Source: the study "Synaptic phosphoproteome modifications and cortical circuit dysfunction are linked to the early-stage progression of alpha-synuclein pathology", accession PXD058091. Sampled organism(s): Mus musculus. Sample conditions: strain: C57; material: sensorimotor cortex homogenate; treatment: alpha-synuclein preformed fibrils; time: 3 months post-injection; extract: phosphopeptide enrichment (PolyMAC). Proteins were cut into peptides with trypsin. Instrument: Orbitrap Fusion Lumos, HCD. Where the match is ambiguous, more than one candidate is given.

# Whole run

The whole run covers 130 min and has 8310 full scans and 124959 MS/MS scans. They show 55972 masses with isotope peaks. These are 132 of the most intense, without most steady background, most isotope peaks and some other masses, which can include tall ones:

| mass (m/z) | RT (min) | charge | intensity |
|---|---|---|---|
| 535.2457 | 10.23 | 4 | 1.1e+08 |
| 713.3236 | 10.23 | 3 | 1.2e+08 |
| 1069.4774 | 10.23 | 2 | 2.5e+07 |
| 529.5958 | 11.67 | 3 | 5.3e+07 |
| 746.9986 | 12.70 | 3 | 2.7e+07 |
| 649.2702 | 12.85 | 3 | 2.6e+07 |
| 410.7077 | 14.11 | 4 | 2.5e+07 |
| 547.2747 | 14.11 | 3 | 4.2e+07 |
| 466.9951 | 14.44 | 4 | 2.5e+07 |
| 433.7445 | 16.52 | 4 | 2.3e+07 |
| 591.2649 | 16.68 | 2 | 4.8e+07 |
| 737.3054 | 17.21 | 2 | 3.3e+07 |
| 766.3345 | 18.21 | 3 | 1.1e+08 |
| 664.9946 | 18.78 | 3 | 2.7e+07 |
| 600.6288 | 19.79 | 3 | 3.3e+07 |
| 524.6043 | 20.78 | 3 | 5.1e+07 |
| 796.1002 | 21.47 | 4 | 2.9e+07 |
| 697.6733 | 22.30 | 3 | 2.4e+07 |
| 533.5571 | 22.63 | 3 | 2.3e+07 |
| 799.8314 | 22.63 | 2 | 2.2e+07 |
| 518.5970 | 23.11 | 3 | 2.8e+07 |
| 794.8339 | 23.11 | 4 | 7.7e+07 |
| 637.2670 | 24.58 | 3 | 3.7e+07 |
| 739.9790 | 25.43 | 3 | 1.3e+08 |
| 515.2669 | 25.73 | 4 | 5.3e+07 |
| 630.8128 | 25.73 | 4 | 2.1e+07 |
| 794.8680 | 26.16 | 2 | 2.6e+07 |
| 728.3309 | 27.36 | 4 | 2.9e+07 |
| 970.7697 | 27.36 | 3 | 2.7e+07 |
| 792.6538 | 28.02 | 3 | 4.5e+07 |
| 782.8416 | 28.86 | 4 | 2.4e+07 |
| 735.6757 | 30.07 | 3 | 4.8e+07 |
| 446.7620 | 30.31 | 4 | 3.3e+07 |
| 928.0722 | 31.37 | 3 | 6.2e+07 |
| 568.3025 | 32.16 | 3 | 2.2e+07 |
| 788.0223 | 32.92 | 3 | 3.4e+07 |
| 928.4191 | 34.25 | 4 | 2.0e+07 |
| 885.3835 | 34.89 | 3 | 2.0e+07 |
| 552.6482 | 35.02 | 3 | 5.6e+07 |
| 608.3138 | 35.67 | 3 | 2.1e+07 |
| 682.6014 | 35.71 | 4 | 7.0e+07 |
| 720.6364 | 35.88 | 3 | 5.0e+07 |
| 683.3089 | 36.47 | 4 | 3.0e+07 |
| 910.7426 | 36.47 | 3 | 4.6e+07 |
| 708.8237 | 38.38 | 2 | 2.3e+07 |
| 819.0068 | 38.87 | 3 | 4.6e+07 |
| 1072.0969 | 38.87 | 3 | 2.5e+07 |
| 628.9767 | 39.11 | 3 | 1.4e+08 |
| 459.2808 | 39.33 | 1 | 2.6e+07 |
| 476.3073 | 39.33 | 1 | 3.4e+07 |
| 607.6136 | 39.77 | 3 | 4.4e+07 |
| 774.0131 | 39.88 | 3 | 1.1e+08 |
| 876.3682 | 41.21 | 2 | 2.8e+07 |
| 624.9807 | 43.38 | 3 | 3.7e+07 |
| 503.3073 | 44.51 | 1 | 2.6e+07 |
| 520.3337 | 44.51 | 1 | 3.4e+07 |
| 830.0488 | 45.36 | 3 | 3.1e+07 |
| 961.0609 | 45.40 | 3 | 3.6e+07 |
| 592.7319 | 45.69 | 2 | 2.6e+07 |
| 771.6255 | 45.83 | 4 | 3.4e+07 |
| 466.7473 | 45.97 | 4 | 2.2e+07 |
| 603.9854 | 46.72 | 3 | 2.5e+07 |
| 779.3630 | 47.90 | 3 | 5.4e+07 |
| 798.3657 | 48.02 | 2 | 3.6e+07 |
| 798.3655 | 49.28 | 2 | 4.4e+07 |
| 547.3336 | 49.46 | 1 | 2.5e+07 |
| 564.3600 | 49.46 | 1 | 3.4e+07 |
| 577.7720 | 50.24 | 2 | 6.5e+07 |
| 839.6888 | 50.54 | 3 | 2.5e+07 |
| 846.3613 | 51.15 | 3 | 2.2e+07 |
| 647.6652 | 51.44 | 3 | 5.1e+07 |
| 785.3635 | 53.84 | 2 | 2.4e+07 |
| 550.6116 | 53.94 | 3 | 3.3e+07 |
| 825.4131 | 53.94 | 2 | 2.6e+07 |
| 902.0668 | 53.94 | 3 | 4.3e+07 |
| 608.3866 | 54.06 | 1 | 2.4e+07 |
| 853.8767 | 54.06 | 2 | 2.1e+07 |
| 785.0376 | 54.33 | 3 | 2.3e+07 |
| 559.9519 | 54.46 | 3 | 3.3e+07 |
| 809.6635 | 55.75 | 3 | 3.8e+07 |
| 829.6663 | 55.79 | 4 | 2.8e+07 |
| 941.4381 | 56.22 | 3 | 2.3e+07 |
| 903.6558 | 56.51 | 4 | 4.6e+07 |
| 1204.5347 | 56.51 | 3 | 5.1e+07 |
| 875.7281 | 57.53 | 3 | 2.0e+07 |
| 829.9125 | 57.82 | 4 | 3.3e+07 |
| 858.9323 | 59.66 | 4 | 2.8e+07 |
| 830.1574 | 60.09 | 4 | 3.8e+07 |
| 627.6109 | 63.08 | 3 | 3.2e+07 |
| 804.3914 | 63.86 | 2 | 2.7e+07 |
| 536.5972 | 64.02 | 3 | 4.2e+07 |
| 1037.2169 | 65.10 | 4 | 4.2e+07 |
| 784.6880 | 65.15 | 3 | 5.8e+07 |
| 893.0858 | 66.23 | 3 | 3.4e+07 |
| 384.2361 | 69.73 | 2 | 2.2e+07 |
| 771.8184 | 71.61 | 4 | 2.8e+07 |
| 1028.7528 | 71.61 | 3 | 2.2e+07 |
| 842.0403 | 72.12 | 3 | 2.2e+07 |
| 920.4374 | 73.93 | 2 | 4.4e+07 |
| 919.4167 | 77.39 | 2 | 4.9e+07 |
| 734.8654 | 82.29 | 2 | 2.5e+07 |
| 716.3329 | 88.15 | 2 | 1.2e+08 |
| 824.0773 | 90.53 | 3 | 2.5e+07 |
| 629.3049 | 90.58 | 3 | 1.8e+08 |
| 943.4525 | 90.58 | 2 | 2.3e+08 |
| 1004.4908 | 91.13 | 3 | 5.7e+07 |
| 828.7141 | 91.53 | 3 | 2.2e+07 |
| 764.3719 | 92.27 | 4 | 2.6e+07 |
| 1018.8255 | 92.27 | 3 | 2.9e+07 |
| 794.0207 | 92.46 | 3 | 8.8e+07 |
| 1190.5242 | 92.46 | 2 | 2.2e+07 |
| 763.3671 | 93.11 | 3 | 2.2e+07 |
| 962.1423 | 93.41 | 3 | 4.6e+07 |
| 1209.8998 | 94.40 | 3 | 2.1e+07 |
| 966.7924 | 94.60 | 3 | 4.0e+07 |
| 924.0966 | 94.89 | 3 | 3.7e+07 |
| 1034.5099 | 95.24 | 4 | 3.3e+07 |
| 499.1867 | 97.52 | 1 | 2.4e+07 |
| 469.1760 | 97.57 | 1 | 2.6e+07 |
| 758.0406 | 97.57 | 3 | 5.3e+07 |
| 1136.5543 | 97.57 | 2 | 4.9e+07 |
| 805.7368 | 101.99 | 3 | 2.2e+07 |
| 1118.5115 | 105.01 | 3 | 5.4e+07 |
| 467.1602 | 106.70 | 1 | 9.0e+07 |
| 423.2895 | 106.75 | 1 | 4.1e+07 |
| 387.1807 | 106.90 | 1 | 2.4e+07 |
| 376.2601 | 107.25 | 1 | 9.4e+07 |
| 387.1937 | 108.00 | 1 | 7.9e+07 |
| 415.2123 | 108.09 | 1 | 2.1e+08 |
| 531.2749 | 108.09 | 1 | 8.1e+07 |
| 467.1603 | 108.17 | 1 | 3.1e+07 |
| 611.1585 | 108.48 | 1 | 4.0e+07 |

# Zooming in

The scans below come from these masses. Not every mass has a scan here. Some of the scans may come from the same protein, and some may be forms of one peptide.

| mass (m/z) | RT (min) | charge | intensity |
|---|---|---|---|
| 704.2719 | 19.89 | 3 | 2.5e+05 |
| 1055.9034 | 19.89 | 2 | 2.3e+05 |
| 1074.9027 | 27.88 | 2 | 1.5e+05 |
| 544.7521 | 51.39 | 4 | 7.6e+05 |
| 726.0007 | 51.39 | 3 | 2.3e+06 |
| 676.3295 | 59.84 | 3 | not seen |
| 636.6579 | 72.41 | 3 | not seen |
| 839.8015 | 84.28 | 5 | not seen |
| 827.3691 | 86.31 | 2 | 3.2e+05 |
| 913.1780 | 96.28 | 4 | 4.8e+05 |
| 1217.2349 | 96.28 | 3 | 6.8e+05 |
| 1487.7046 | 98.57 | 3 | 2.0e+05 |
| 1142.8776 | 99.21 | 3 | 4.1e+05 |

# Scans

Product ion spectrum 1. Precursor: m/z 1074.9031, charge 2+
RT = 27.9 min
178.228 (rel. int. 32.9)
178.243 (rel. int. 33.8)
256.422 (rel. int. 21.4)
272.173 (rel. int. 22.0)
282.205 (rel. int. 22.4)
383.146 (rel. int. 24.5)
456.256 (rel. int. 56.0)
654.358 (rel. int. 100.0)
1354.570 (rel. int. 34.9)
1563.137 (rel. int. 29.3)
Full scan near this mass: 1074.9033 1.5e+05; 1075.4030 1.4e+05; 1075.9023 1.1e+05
Suggested sequence: ELES[Phospho]GTEES[Phospho]DEEPTPSPR
Match probability: 45%
Other contenders: ELESGT[Phospho]EES[Phospho]DEEPTPSPR (10%); something else (45%)
The doubt is over which residue is modified.
Protein: Mitogen-activated protein kinase kinase kinase 4 (Map3k4, O08648), if the peptide is right
Peak labels, taking the likeliest candidate:
  272.173 y2
  456.256 y4
  654.358 y6
  1354.570 y12-H3PO4

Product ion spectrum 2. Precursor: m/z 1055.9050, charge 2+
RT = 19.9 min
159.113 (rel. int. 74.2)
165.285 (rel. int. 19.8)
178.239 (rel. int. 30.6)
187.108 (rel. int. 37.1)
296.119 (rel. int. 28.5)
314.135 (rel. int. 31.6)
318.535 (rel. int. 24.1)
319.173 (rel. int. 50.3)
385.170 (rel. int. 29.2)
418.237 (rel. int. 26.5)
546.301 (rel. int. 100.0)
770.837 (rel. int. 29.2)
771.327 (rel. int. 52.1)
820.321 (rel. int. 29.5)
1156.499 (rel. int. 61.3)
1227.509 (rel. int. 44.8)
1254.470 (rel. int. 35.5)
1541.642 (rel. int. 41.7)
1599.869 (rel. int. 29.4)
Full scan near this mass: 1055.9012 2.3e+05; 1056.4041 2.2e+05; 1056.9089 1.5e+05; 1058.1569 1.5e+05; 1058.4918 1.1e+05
Suggested sequence: SVSTPSEAGS[Phospho]QDS[Phospho]GDGAVGSR
Match probability: 85%
Other contenders: something else (15%)
Protein: Cytoplasmic dynein 1 intermediate chain 2 (Dync1i2, O88487)
Peak labels:
  319.173 y3
  418.237 y4
  546.301 y6
  187.108 b2
  1254.470 y13-H3PO4
  159.113 a2
  314.135 int PSE
  385.170 int PSEA

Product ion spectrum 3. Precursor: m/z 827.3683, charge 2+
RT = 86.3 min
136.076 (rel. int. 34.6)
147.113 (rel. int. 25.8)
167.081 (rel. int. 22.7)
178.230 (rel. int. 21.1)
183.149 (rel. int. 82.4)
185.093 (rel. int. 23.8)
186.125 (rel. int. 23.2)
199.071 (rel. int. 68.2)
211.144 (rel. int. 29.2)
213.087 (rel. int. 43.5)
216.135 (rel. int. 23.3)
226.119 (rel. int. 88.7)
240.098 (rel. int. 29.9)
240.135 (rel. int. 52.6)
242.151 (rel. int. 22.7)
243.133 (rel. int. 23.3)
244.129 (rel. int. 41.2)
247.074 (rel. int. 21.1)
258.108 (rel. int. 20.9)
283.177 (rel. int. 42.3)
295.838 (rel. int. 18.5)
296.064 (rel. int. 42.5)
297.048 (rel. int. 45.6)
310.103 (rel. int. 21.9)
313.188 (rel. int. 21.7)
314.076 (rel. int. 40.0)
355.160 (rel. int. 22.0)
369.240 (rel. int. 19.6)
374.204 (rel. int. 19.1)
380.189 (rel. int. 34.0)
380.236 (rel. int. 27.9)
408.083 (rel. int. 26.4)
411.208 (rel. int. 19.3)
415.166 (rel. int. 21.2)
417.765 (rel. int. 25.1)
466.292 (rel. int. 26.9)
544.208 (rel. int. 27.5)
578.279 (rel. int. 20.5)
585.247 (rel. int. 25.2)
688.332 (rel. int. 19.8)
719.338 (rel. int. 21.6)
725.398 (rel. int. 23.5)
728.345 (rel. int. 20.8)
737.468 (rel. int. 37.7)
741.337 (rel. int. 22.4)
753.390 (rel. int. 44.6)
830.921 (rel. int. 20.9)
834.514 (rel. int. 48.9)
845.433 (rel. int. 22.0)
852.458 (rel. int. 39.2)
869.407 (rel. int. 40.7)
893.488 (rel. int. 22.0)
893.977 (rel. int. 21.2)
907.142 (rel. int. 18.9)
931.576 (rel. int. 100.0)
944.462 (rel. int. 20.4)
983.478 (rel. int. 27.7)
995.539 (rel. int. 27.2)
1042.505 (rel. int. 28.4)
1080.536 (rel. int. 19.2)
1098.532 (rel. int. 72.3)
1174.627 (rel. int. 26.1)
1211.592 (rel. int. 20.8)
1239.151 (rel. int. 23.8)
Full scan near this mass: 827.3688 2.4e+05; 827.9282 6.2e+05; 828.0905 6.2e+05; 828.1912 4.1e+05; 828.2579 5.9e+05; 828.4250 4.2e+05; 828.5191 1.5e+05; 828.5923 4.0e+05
Suggested sequence: EIHPYLVMDLEQS[Phospho]
Match probability: 98%
Other contenders: none
Protein: Apoptosis-associated speck-like protein containing a CARD (Pycard, Q9EPB4)
Peak labels:
  314.076 y2
  243.133 b2
  380.189 b3
  753.390 b6
  852.458 b7
  1098.532 b9
  1211.592 b10
  296.064 y2-H2O
  297.048 y2-NH3
  1080.536 b9-H2O
  725.398 a6
  374.204 int PYL
  719.338 int PYLVMD
  136.076 Y immonium

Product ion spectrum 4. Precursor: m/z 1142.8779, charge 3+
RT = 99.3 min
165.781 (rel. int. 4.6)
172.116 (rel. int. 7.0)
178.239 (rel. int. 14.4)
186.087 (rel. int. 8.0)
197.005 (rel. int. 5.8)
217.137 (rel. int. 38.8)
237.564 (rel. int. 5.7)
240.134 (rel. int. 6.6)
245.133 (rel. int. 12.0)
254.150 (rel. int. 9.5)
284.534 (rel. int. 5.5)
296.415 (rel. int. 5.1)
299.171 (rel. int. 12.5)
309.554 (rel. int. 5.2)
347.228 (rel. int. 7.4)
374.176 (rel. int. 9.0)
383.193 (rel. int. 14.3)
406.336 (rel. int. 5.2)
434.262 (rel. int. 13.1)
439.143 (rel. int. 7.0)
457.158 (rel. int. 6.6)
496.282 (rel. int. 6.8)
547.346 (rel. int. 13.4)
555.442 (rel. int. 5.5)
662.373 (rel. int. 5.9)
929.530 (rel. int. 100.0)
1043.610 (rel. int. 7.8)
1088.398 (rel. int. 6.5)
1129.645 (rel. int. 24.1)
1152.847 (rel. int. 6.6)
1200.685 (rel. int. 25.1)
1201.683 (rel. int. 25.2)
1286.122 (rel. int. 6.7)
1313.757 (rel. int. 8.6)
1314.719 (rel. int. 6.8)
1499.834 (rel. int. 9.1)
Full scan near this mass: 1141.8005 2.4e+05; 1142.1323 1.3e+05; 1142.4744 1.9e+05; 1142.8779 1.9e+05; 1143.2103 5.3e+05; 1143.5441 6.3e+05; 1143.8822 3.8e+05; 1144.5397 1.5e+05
Suggested sequence: MIEEDTEEEEDKAS[Phospho]VLGQLASLPGLDLSSLK
Match probability: 55%
Other contenders: MIEEDT[Phospho]EEEEDKASVLGQLASLPGLDLSSLK (30%)
The doubt is over which residue is modified.
Protein: Complexin-3 (Cplx3, Q8R1B5)
Peak labels, taking the likeliest candidate:
  347.228 y3
  434.262 y4
  547.346 y5
  662.373 y6
  929.530 y9
  1129.645 y11
  1200.685 y12
  1313.757 y13
  245.133 b2
  374.176 b3
  1088.398 b9-H2O
  217.137 a2
  186.087 int GQ
  299.171 int LGQ
  383.193 int PGLD
  1201.683 y12 M+1

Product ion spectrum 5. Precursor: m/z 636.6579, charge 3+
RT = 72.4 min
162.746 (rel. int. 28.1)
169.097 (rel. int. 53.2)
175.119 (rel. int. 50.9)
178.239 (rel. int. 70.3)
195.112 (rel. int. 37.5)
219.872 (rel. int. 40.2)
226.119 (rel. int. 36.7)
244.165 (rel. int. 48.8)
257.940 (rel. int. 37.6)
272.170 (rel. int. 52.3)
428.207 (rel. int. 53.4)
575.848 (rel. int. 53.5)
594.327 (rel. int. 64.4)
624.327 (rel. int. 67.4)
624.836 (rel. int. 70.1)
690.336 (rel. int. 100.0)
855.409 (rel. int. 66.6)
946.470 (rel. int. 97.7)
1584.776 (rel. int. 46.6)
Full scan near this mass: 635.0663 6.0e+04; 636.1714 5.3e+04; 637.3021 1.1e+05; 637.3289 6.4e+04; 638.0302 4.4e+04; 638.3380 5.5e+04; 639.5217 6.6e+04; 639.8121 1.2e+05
Suggested sequence: [Acetyl]-TSESTLPPVVPPLHS[Phospho]PK
Match probability: 90%
Other contenders: none
Protein: Cold shock domain-containing protein C2 (Csdc2, Q91YQ3)
Peak labels:
  244.165 y2
  428.207 y7 2+
  624.327 y11 2+
  855.409 b8

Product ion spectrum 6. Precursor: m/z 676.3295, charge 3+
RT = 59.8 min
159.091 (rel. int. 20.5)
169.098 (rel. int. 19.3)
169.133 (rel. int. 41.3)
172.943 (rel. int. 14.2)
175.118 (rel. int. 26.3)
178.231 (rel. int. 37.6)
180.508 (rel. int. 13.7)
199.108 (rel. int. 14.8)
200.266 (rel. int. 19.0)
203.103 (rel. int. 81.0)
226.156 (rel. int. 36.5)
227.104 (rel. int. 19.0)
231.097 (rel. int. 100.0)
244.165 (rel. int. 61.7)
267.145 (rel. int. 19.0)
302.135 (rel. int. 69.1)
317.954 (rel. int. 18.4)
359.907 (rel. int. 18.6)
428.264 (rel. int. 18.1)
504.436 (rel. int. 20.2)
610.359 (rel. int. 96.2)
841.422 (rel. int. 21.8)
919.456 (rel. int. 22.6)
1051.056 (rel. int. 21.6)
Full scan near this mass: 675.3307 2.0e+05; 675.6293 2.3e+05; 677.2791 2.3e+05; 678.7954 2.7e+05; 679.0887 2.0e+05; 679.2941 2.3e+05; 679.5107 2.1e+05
Suggested sequence: TEAVC[Carbamidomethyl]LSAPHLAS[Phospho]PPATPK
Match probability: 60%
Other contenders: something else (40%)
Protein: Transcription factor Gibbin (Ahdc1, Q6PAL7), if the peptide is right
Peak labels:
  244.165 y2
  610.359 y6
  231.097 b2
  302.135 b3
  226.156 y2-H2O
  203.103 a2
  169.098 int AP
  199.108 int TP

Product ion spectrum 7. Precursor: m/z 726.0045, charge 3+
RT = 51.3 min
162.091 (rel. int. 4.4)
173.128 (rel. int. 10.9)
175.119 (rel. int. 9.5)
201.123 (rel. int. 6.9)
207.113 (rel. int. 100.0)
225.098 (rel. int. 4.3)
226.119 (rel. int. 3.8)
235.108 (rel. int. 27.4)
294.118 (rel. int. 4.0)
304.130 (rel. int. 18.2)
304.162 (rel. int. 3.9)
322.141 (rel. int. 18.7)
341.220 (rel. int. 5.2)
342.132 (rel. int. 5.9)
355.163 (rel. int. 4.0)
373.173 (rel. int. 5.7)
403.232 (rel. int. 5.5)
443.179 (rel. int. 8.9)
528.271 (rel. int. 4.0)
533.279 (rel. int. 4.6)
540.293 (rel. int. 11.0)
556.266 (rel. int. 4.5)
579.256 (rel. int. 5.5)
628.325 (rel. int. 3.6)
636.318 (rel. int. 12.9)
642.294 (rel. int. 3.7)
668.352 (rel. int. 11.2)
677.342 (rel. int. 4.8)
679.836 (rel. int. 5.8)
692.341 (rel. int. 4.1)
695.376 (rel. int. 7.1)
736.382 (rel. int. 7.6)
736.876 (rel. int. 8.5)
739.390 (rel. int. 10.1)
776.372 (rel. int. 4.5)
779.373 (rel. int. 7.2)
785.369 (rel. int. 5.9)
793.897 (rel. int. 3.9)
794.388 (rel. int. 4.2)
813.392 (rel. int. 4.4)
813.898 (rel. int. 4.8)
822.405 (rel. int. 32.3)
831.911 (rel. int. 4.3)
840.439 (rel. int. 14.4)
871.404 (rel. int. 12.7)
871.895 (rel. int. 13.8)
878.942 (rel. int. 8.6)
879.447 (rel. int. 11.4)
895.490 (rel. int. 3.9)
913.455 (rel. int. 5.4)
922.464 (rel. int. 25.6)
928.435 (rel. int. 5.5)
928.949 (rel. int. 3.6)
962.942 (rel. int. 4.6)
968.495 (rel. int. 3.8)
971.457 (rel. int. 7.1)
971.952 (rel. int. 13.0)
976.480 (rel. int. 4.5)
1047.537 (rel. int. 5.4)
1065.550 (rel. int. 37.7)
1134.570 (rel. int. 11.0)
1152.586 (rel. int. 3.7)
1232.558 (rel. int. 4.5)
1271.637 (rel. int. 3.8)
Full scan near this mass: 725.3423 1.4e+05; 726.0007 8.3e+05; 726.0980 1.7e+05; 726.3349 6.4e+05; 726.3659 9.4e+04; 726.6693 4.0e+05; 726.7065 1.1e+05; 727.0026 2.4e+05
Suggested sequence: SFSLGDLSHS[Phospho]PQTAQHVER
Match probability: 90%
Other contenders: none
Protein: Coiled-coil domain-containing protein 177 (Ccdc177, Q3UHB8)
Peak labels:
  175.119 y1
  304.162 y2
  403.232 y3
  540.293 y4
  668.352 y5
  739.390 y6
  840.439 y7
  968.495 y8
  1065.550 y9
  533.279 y9 2+
  1232.558 y10
  785.369 y13 2+
  971.457 y17 2+
  235.108 b2
  322.141 b3
  1047.537 y9-H2O
  1134.570 y10-H3PO4
  1271.637 y11-H3PO4
  636.318 y11-H3PO4 2+
  679.836 y12-H3PO4 2+
  736.382 y13-H3PO4 2+
  776.372 y13-H2O 2+
  793.897 y14-H3PO4 2+
  822.405 y15-H3PO4 2+
  878.942 y16-H3PO4 2+
  922.464 y17-H3PO4 2+
  962.942 y17-NH3 2+
  304.130 b3-H2O
  207.113 a2
  173.128 int SL-CO
  201.123 int SL
  225.098 int SH
  226.119 int PQ
  373.173 int SLGD
  879.447 y16-H3PO4 2+ M+1
  971.952 y17 2+ M+1

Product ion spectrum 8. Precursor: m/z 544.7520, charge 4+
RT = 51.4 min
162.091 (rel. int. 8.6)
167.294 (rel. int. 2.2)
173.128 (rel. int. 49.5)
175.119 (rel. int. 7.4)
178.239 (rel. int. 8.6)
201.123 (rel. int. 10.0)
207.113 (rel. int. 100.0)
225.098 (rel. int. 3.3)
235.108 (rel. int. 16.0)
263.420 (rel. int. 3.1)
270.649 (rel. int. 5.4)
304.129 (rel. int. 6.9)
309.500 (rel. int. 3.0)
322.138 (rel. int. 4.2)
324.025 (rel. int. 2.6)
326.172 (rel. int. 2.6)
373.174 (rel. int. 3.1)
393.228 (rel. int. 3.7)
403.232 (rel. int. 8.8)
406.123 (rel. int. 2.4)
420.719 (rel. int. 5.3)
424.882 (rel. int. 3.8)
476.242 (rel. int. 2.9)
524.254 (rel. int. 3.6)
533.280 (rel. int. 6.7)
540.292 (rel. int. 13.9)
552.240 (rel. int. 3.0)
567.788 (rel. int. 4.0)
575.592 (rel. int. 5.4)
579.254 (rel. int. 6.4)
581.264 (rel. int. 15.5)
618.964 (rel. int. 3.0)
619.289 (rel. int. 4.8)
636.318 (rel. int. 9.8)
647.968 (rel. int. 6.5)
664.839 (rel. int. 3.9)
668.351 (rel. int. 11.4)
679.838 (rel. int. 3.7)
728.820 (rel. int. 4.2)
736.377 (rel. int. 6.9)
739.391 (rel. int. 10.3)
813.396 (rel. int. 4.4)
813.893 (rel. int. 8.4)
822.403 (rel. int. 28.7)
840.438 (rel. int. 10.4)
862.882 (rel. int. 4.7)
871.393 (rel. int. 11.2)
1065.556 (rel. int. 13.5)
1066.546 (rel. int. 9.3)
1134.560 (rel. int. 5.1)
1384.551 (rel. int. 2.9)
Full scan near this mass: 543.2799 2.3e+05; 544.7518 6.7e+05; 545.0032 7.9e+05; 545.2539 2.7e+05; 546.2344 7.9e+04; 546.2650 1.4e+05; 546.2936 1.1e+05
Same neutral mass as scan 7, in a different charge state and at about the same time. Shared peaks include that scan's y1, y3, y4, y5, y6, y7, y9 and y9 2+.
Suggested sequence: SFSLGDLSHS[Phospho]PQTAQHVER
Match probability: 99%
Other contenders: none
Protein: Coiled-coil domain-containing protein 177 (Ccdc177, Q3UHB8)
Peak labels:
  175.119 y1
  403.232 y3
  540.292 y4
  270.649 y4 2+
  668.351 y5
  739.391 y6
  840.438 y7
  420.719 y7 2+
  1065.556 y9
  533.280 y9 2+
  728.820 y12 2+
  871.393 y15 2+
  581.264 y15 3+
  618.964 y16 3+
  647.968 y17 3+
  235.108 b2
  322.138 b3
  476.242 y8-NH3 2+
  1134.560 y10-H3PO4
  567.788 y10-H3PO4 2+
  636.318 y11-H3PO4 2+
  679.838 y12-H3PO4 2+
  736.377 y13-H3PO4 2+
  822.403 y15-H3PO4 2+
  862.882 y15-NH3 2+
  304.129 b3-H2O
  207.113 a2
  173.128 int SL-CO
  201.123 int SL
  225.098 int SH
  373.174 int SLGD

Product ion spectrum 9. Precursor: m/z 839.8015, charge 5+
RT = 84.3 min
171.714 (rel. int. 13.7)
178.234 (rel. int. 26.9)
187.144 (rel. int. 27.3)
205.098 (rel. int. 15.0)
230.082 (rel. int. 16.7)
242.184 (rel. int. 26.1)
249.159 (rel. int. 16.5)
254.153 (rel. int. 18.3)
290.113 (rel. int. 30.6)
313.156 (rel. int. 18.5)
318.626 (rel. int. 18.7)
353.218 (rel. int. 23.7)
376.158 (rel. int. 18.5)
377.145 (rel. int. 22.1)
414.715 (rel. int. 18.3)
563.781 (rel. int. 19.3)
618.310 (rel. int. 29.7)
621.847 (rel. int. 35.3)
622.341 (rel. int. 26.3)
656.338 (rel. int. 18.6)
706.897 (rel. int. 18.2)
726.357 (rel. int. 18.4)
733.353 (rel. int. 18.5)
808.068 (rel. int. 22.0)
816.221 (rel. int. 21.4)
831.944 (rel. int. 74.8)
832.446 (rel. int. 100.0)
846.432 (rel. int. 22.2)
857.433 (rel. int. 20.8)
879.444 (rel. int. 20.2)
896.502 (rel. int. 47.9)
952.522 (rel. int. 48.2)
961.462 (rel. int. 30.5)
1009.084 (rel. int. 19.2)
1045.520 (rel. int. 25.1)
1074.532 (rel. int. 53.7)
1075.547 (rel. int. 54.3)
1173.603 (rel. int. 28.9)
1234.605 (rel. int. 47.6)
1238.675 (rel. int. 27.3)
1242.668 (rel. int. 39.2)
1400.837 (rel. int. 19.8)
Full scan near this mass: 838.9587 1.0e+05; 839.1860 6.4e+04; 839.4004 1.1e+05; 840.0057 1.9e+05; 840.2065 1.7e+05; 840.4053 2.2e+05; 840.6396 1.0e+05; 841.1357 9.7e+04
Suggested sequence: GS[Phospho]YM[Oxidation]EVEDNRSQVETEDLILKPGVVHVIDIDRGEEK
Match probability: 40%
Other contenders: GSYM[Oxidation]EVEDNRS[Phospho]QVETEDLILKPGVVHVIDIDRGEEK (30%); GSYM[Oxidation]EVEDNRSQVET[Phospho]EDLILKPGVVHVIDIDRGEEK (15%); something else (15%)
The doubt is over which residue is modified.
Protein: Aquaporin-4 (Aqp4, A0A5F8MQ17)
Peak labels, taking the likeliest candidate:
  618.310 y5
  733.353 y6
  846.432 y7
  961.462 y8
  1074.532 y9
  1173.603 y10
  831.944 y15 2+
  952.522 y17 2+
  1009.084 y18 2+
  414.715 y7-H2O 2+
  290.113 b3-H3PO4
  353.218 int PGVV
  832.446 y15 2+ M+1

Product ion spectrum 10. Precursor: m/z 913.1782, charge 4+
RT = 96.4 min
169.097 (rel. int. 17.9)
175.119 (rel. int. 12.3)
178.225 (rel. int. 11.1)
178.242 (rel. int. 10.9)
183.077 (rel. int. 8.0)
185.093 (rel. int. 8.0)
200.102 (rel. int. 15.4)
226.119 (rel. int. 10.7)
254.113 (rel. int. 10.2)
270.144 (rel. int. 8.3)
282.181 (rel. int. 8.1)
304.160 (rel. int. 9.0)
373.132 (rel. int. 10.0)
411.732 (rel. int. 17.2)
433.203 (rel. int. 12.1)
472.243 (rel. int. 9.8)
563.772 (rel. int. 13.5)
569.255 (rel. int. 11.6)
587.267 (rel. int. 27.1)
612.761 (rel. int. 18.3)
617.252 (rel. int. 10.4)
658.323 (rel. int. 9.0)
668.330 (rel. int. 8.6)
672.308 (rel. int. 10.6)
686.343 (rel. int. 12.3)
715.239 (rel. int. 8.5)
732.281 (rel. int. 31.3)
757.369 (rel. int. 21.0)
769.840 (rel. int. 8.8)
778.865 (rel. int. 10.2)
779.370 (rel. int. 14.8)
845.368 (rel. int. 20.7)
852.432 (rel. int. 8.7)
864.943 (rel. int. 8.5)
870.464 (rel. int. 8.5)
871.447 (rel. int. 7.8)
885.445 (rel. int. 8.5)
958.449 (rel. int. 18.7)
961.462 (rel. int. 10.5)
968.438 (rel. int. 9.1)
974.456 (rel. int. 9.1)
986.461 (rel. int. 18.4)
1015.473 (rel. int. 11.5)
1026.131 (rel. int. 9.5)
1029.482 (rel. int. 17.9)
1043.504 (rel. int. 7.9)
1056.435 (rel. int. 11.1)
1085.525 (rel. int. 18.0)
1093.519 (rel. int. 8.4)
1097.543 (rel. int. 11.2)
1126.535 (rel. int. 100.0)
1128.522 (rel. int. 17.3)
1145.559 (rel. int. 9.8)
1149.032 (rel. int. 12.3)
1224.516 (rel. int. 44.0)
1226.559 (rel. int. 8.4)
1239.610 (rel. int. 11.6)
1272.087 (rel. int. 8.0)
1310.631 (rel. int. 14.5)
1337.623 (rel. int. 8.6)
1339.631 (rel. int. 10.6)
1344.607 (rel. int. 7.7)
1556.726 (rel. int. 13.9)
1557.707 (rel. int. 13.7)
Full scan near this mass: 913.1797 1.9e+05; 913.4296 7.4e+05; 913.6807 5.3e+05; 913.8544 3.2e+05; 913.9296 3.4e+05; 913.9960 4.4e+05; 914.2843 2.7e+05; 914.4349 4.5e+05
Suggested sequence: AQEDDLKWVEENVPSSVTDVALPALLDS[Phospho]DEER
Match probability: 90%
Other contenders: none
Protein: Transmembrane protein 87A (Tmem87a, Q8BXN9)
Peak labels:
  175.119 y1
  304.160 y2
  433.203 y3
  715.239 y5
  1056.435 y8
  1224.516 y10
  612.761 y10 2+
  200.102 b2
  986.461 b8
  1085.525 b9
  672.308 b11 2+
  1556.726 b13
  778.865 b13 2+
  617.252 y5-H3PO4
  732.281 y6-H3PO4
  845.368 y7-H3PO4
  958.449 y8-H3PO4
  1029.482 y9-H3PO4
  1126.535 y10-H3PO4
  563.772 y10-H3PO4 2+
  1239.610 y11-H3PO4
  183.077 b2-NH3
  968.438 b8-H2O
  169.097 int PA
  185.093 int PS
  282.181 int ALP
  472.243 int DDLK
  587.267 int PSSVTD
  779.370 b13 2+ M+1

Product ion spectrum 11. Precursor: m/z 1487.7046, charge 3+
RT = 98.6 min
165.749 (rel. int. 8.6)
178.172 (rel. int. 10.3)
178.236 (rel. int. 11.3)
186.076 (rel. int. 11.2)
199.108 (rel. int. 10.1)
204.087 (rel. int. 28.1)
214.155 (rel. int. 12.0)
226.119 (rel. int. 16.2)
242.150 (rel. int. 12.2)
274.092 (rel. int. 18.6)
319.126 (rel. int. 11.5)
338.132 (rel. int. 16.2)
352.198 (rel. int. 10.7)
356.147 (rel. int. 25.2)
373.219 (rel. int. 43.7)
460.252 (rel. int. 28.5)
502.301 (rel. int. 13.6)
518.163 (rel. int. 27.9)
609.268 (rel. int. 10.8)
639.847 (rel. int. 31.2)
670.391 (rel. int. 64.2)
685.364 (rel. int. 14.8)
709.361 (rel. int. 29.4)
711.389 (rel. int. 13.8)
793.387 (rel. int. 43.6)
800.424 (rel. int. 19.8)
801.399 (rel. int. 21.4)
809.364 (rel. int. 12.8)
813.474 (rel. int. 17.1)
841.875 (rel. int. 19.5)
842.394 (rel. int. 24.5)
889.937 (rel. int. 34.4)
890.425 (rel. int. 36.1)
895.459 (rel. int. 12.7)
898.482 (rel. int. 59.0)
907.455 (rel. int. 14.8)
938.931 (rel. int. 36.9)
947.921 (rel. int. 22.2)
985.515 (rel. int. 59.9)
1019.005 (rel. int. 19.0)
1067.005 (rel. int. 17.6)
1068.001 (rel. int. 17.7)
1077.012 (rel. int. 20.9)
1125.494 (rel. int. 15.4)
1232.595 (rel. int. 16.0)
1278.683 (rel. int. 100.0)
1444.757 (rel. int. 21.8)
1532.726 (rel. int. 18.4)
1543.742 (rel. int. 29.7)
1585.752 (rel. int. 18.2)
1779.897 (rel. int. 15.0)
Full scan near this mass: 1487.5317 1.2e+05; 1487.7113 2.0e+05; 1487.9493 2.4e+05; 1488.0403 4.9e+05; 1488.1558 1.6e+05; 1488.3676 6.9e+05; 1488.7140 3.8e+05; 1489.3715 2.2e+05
Suggested sequence: QLT[Phospho]AC[Carbamidomethyl]PELPHNVQEILGLAQPEEPSSPS[Phospho]PPVSPMPLSPTR
Match probability: 25%
Other contenders: QLTAC[Carbamidomethyl]PELPHNVQEILGLAQPEEPSS[Phospho]PS[Phospho]PPVSPMPLSPTR (20%); QLTAC[Carbamidomethyl]PELPHNVQEILGLAQPEEPS[Phospho]SPS[Phospho]PPVSPMPLSPTR (5%); QLT[Phospho]AC[Carbamidomethyl]PELPHNVQEILGLAQPEEPSS[Phospho]PSPPVSPMPLSPTR (5%); something else (45%)
The doubt is over which residue is modified.
Protein: TBC1 domain family member 17 (Tbc1d17, Q8BYH7), if the peptide is right
Peak labels, taking the likeliest candidate:
  373.219 y3
  460.252 y4
  670.391 y6
  898.482 y8
  985.515 y9
  1278.683 y12
  639.847 y12 2+
  242.150 b2
  1444.757 y14-H3PO4
  214.155 a2
  356.147 int PEE

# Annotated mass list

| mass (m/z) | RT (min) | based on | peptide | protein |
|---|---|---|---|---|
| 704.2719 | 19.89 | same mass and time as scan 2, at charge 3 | SVSTPSEAGS[Phospho]QDS[Phospho]GDGAVGSR | Dync1i2 |
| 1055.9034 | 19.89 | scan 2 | SVSTPSEAGS[Phospho]QDS[Phospho]GDGAVGSR | Dync1i2 |
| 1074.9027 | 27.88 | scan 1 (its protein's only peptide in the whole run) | ELES[Phospho]GTEES[Phospho]DEEPTPSPR (only a guess) | Map3k4, if the peptide is right (rests on one peptide) |
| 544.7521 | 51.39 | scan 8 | SFSLGDLSHS[Phospho]PQTAQHVER | Ccdc177 |
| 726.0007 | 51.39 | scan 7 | SFSLGDLSHS[Phospho]PQTAQHVER | Ccdc177 |
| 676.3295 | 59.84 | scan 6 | TEAVC[Carbamidomethyl]LSAPHLAS[Phospho]PPATPK (uncertain) | Ahdc1, if the peptide is right |
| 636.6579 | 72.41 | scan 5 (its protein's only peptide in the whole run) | [Acetyl]-TSESTLPPVVPPLHS[Phospho]PK | Csdc2 (rests on one peptide) |
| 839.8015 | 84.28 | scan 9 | GS[Phospho]YM[Oxidation]EVEDNRSQVETEDLILKPGVVHVIDIDRGEEK (site uncertain) | Aqp4 |
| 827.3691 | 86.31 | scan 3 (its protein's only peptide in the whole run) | EIHPYLVMDLEQS[Phospho] | Pycard (rests on one peptide) |
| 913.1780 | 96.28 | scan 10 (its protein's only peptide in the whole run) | AQEDDLKWVEENVPSSVTDVALPALLDS[Phospho]DEER | Tmem87a (rests on one peptide) |
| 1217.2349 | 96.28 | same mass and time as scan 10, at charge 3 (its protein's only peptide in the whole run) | AQEDDLKWVEENVPSSVTDVALPALLDS[Phospho]DEER | Tmem87a (rests on one peptide) |
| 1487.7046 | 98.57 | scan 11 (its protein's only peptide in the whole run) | QLT[Phospho]AC[Carbamidomethyl]PELPHNVQEILGLAQPEEPSSPS[Phospho]PPVSPMPLSPTR (only a guess) | Tbc1d17, if the peptide is right (rests on one peptide) |
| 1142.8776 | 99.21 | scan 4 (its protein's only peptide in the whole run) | MIEEDTEEEEDKAS[Phospho]VLGQLASLPGLDLSSLK (site uncertain) | Cplx3 (rests on one peptide) |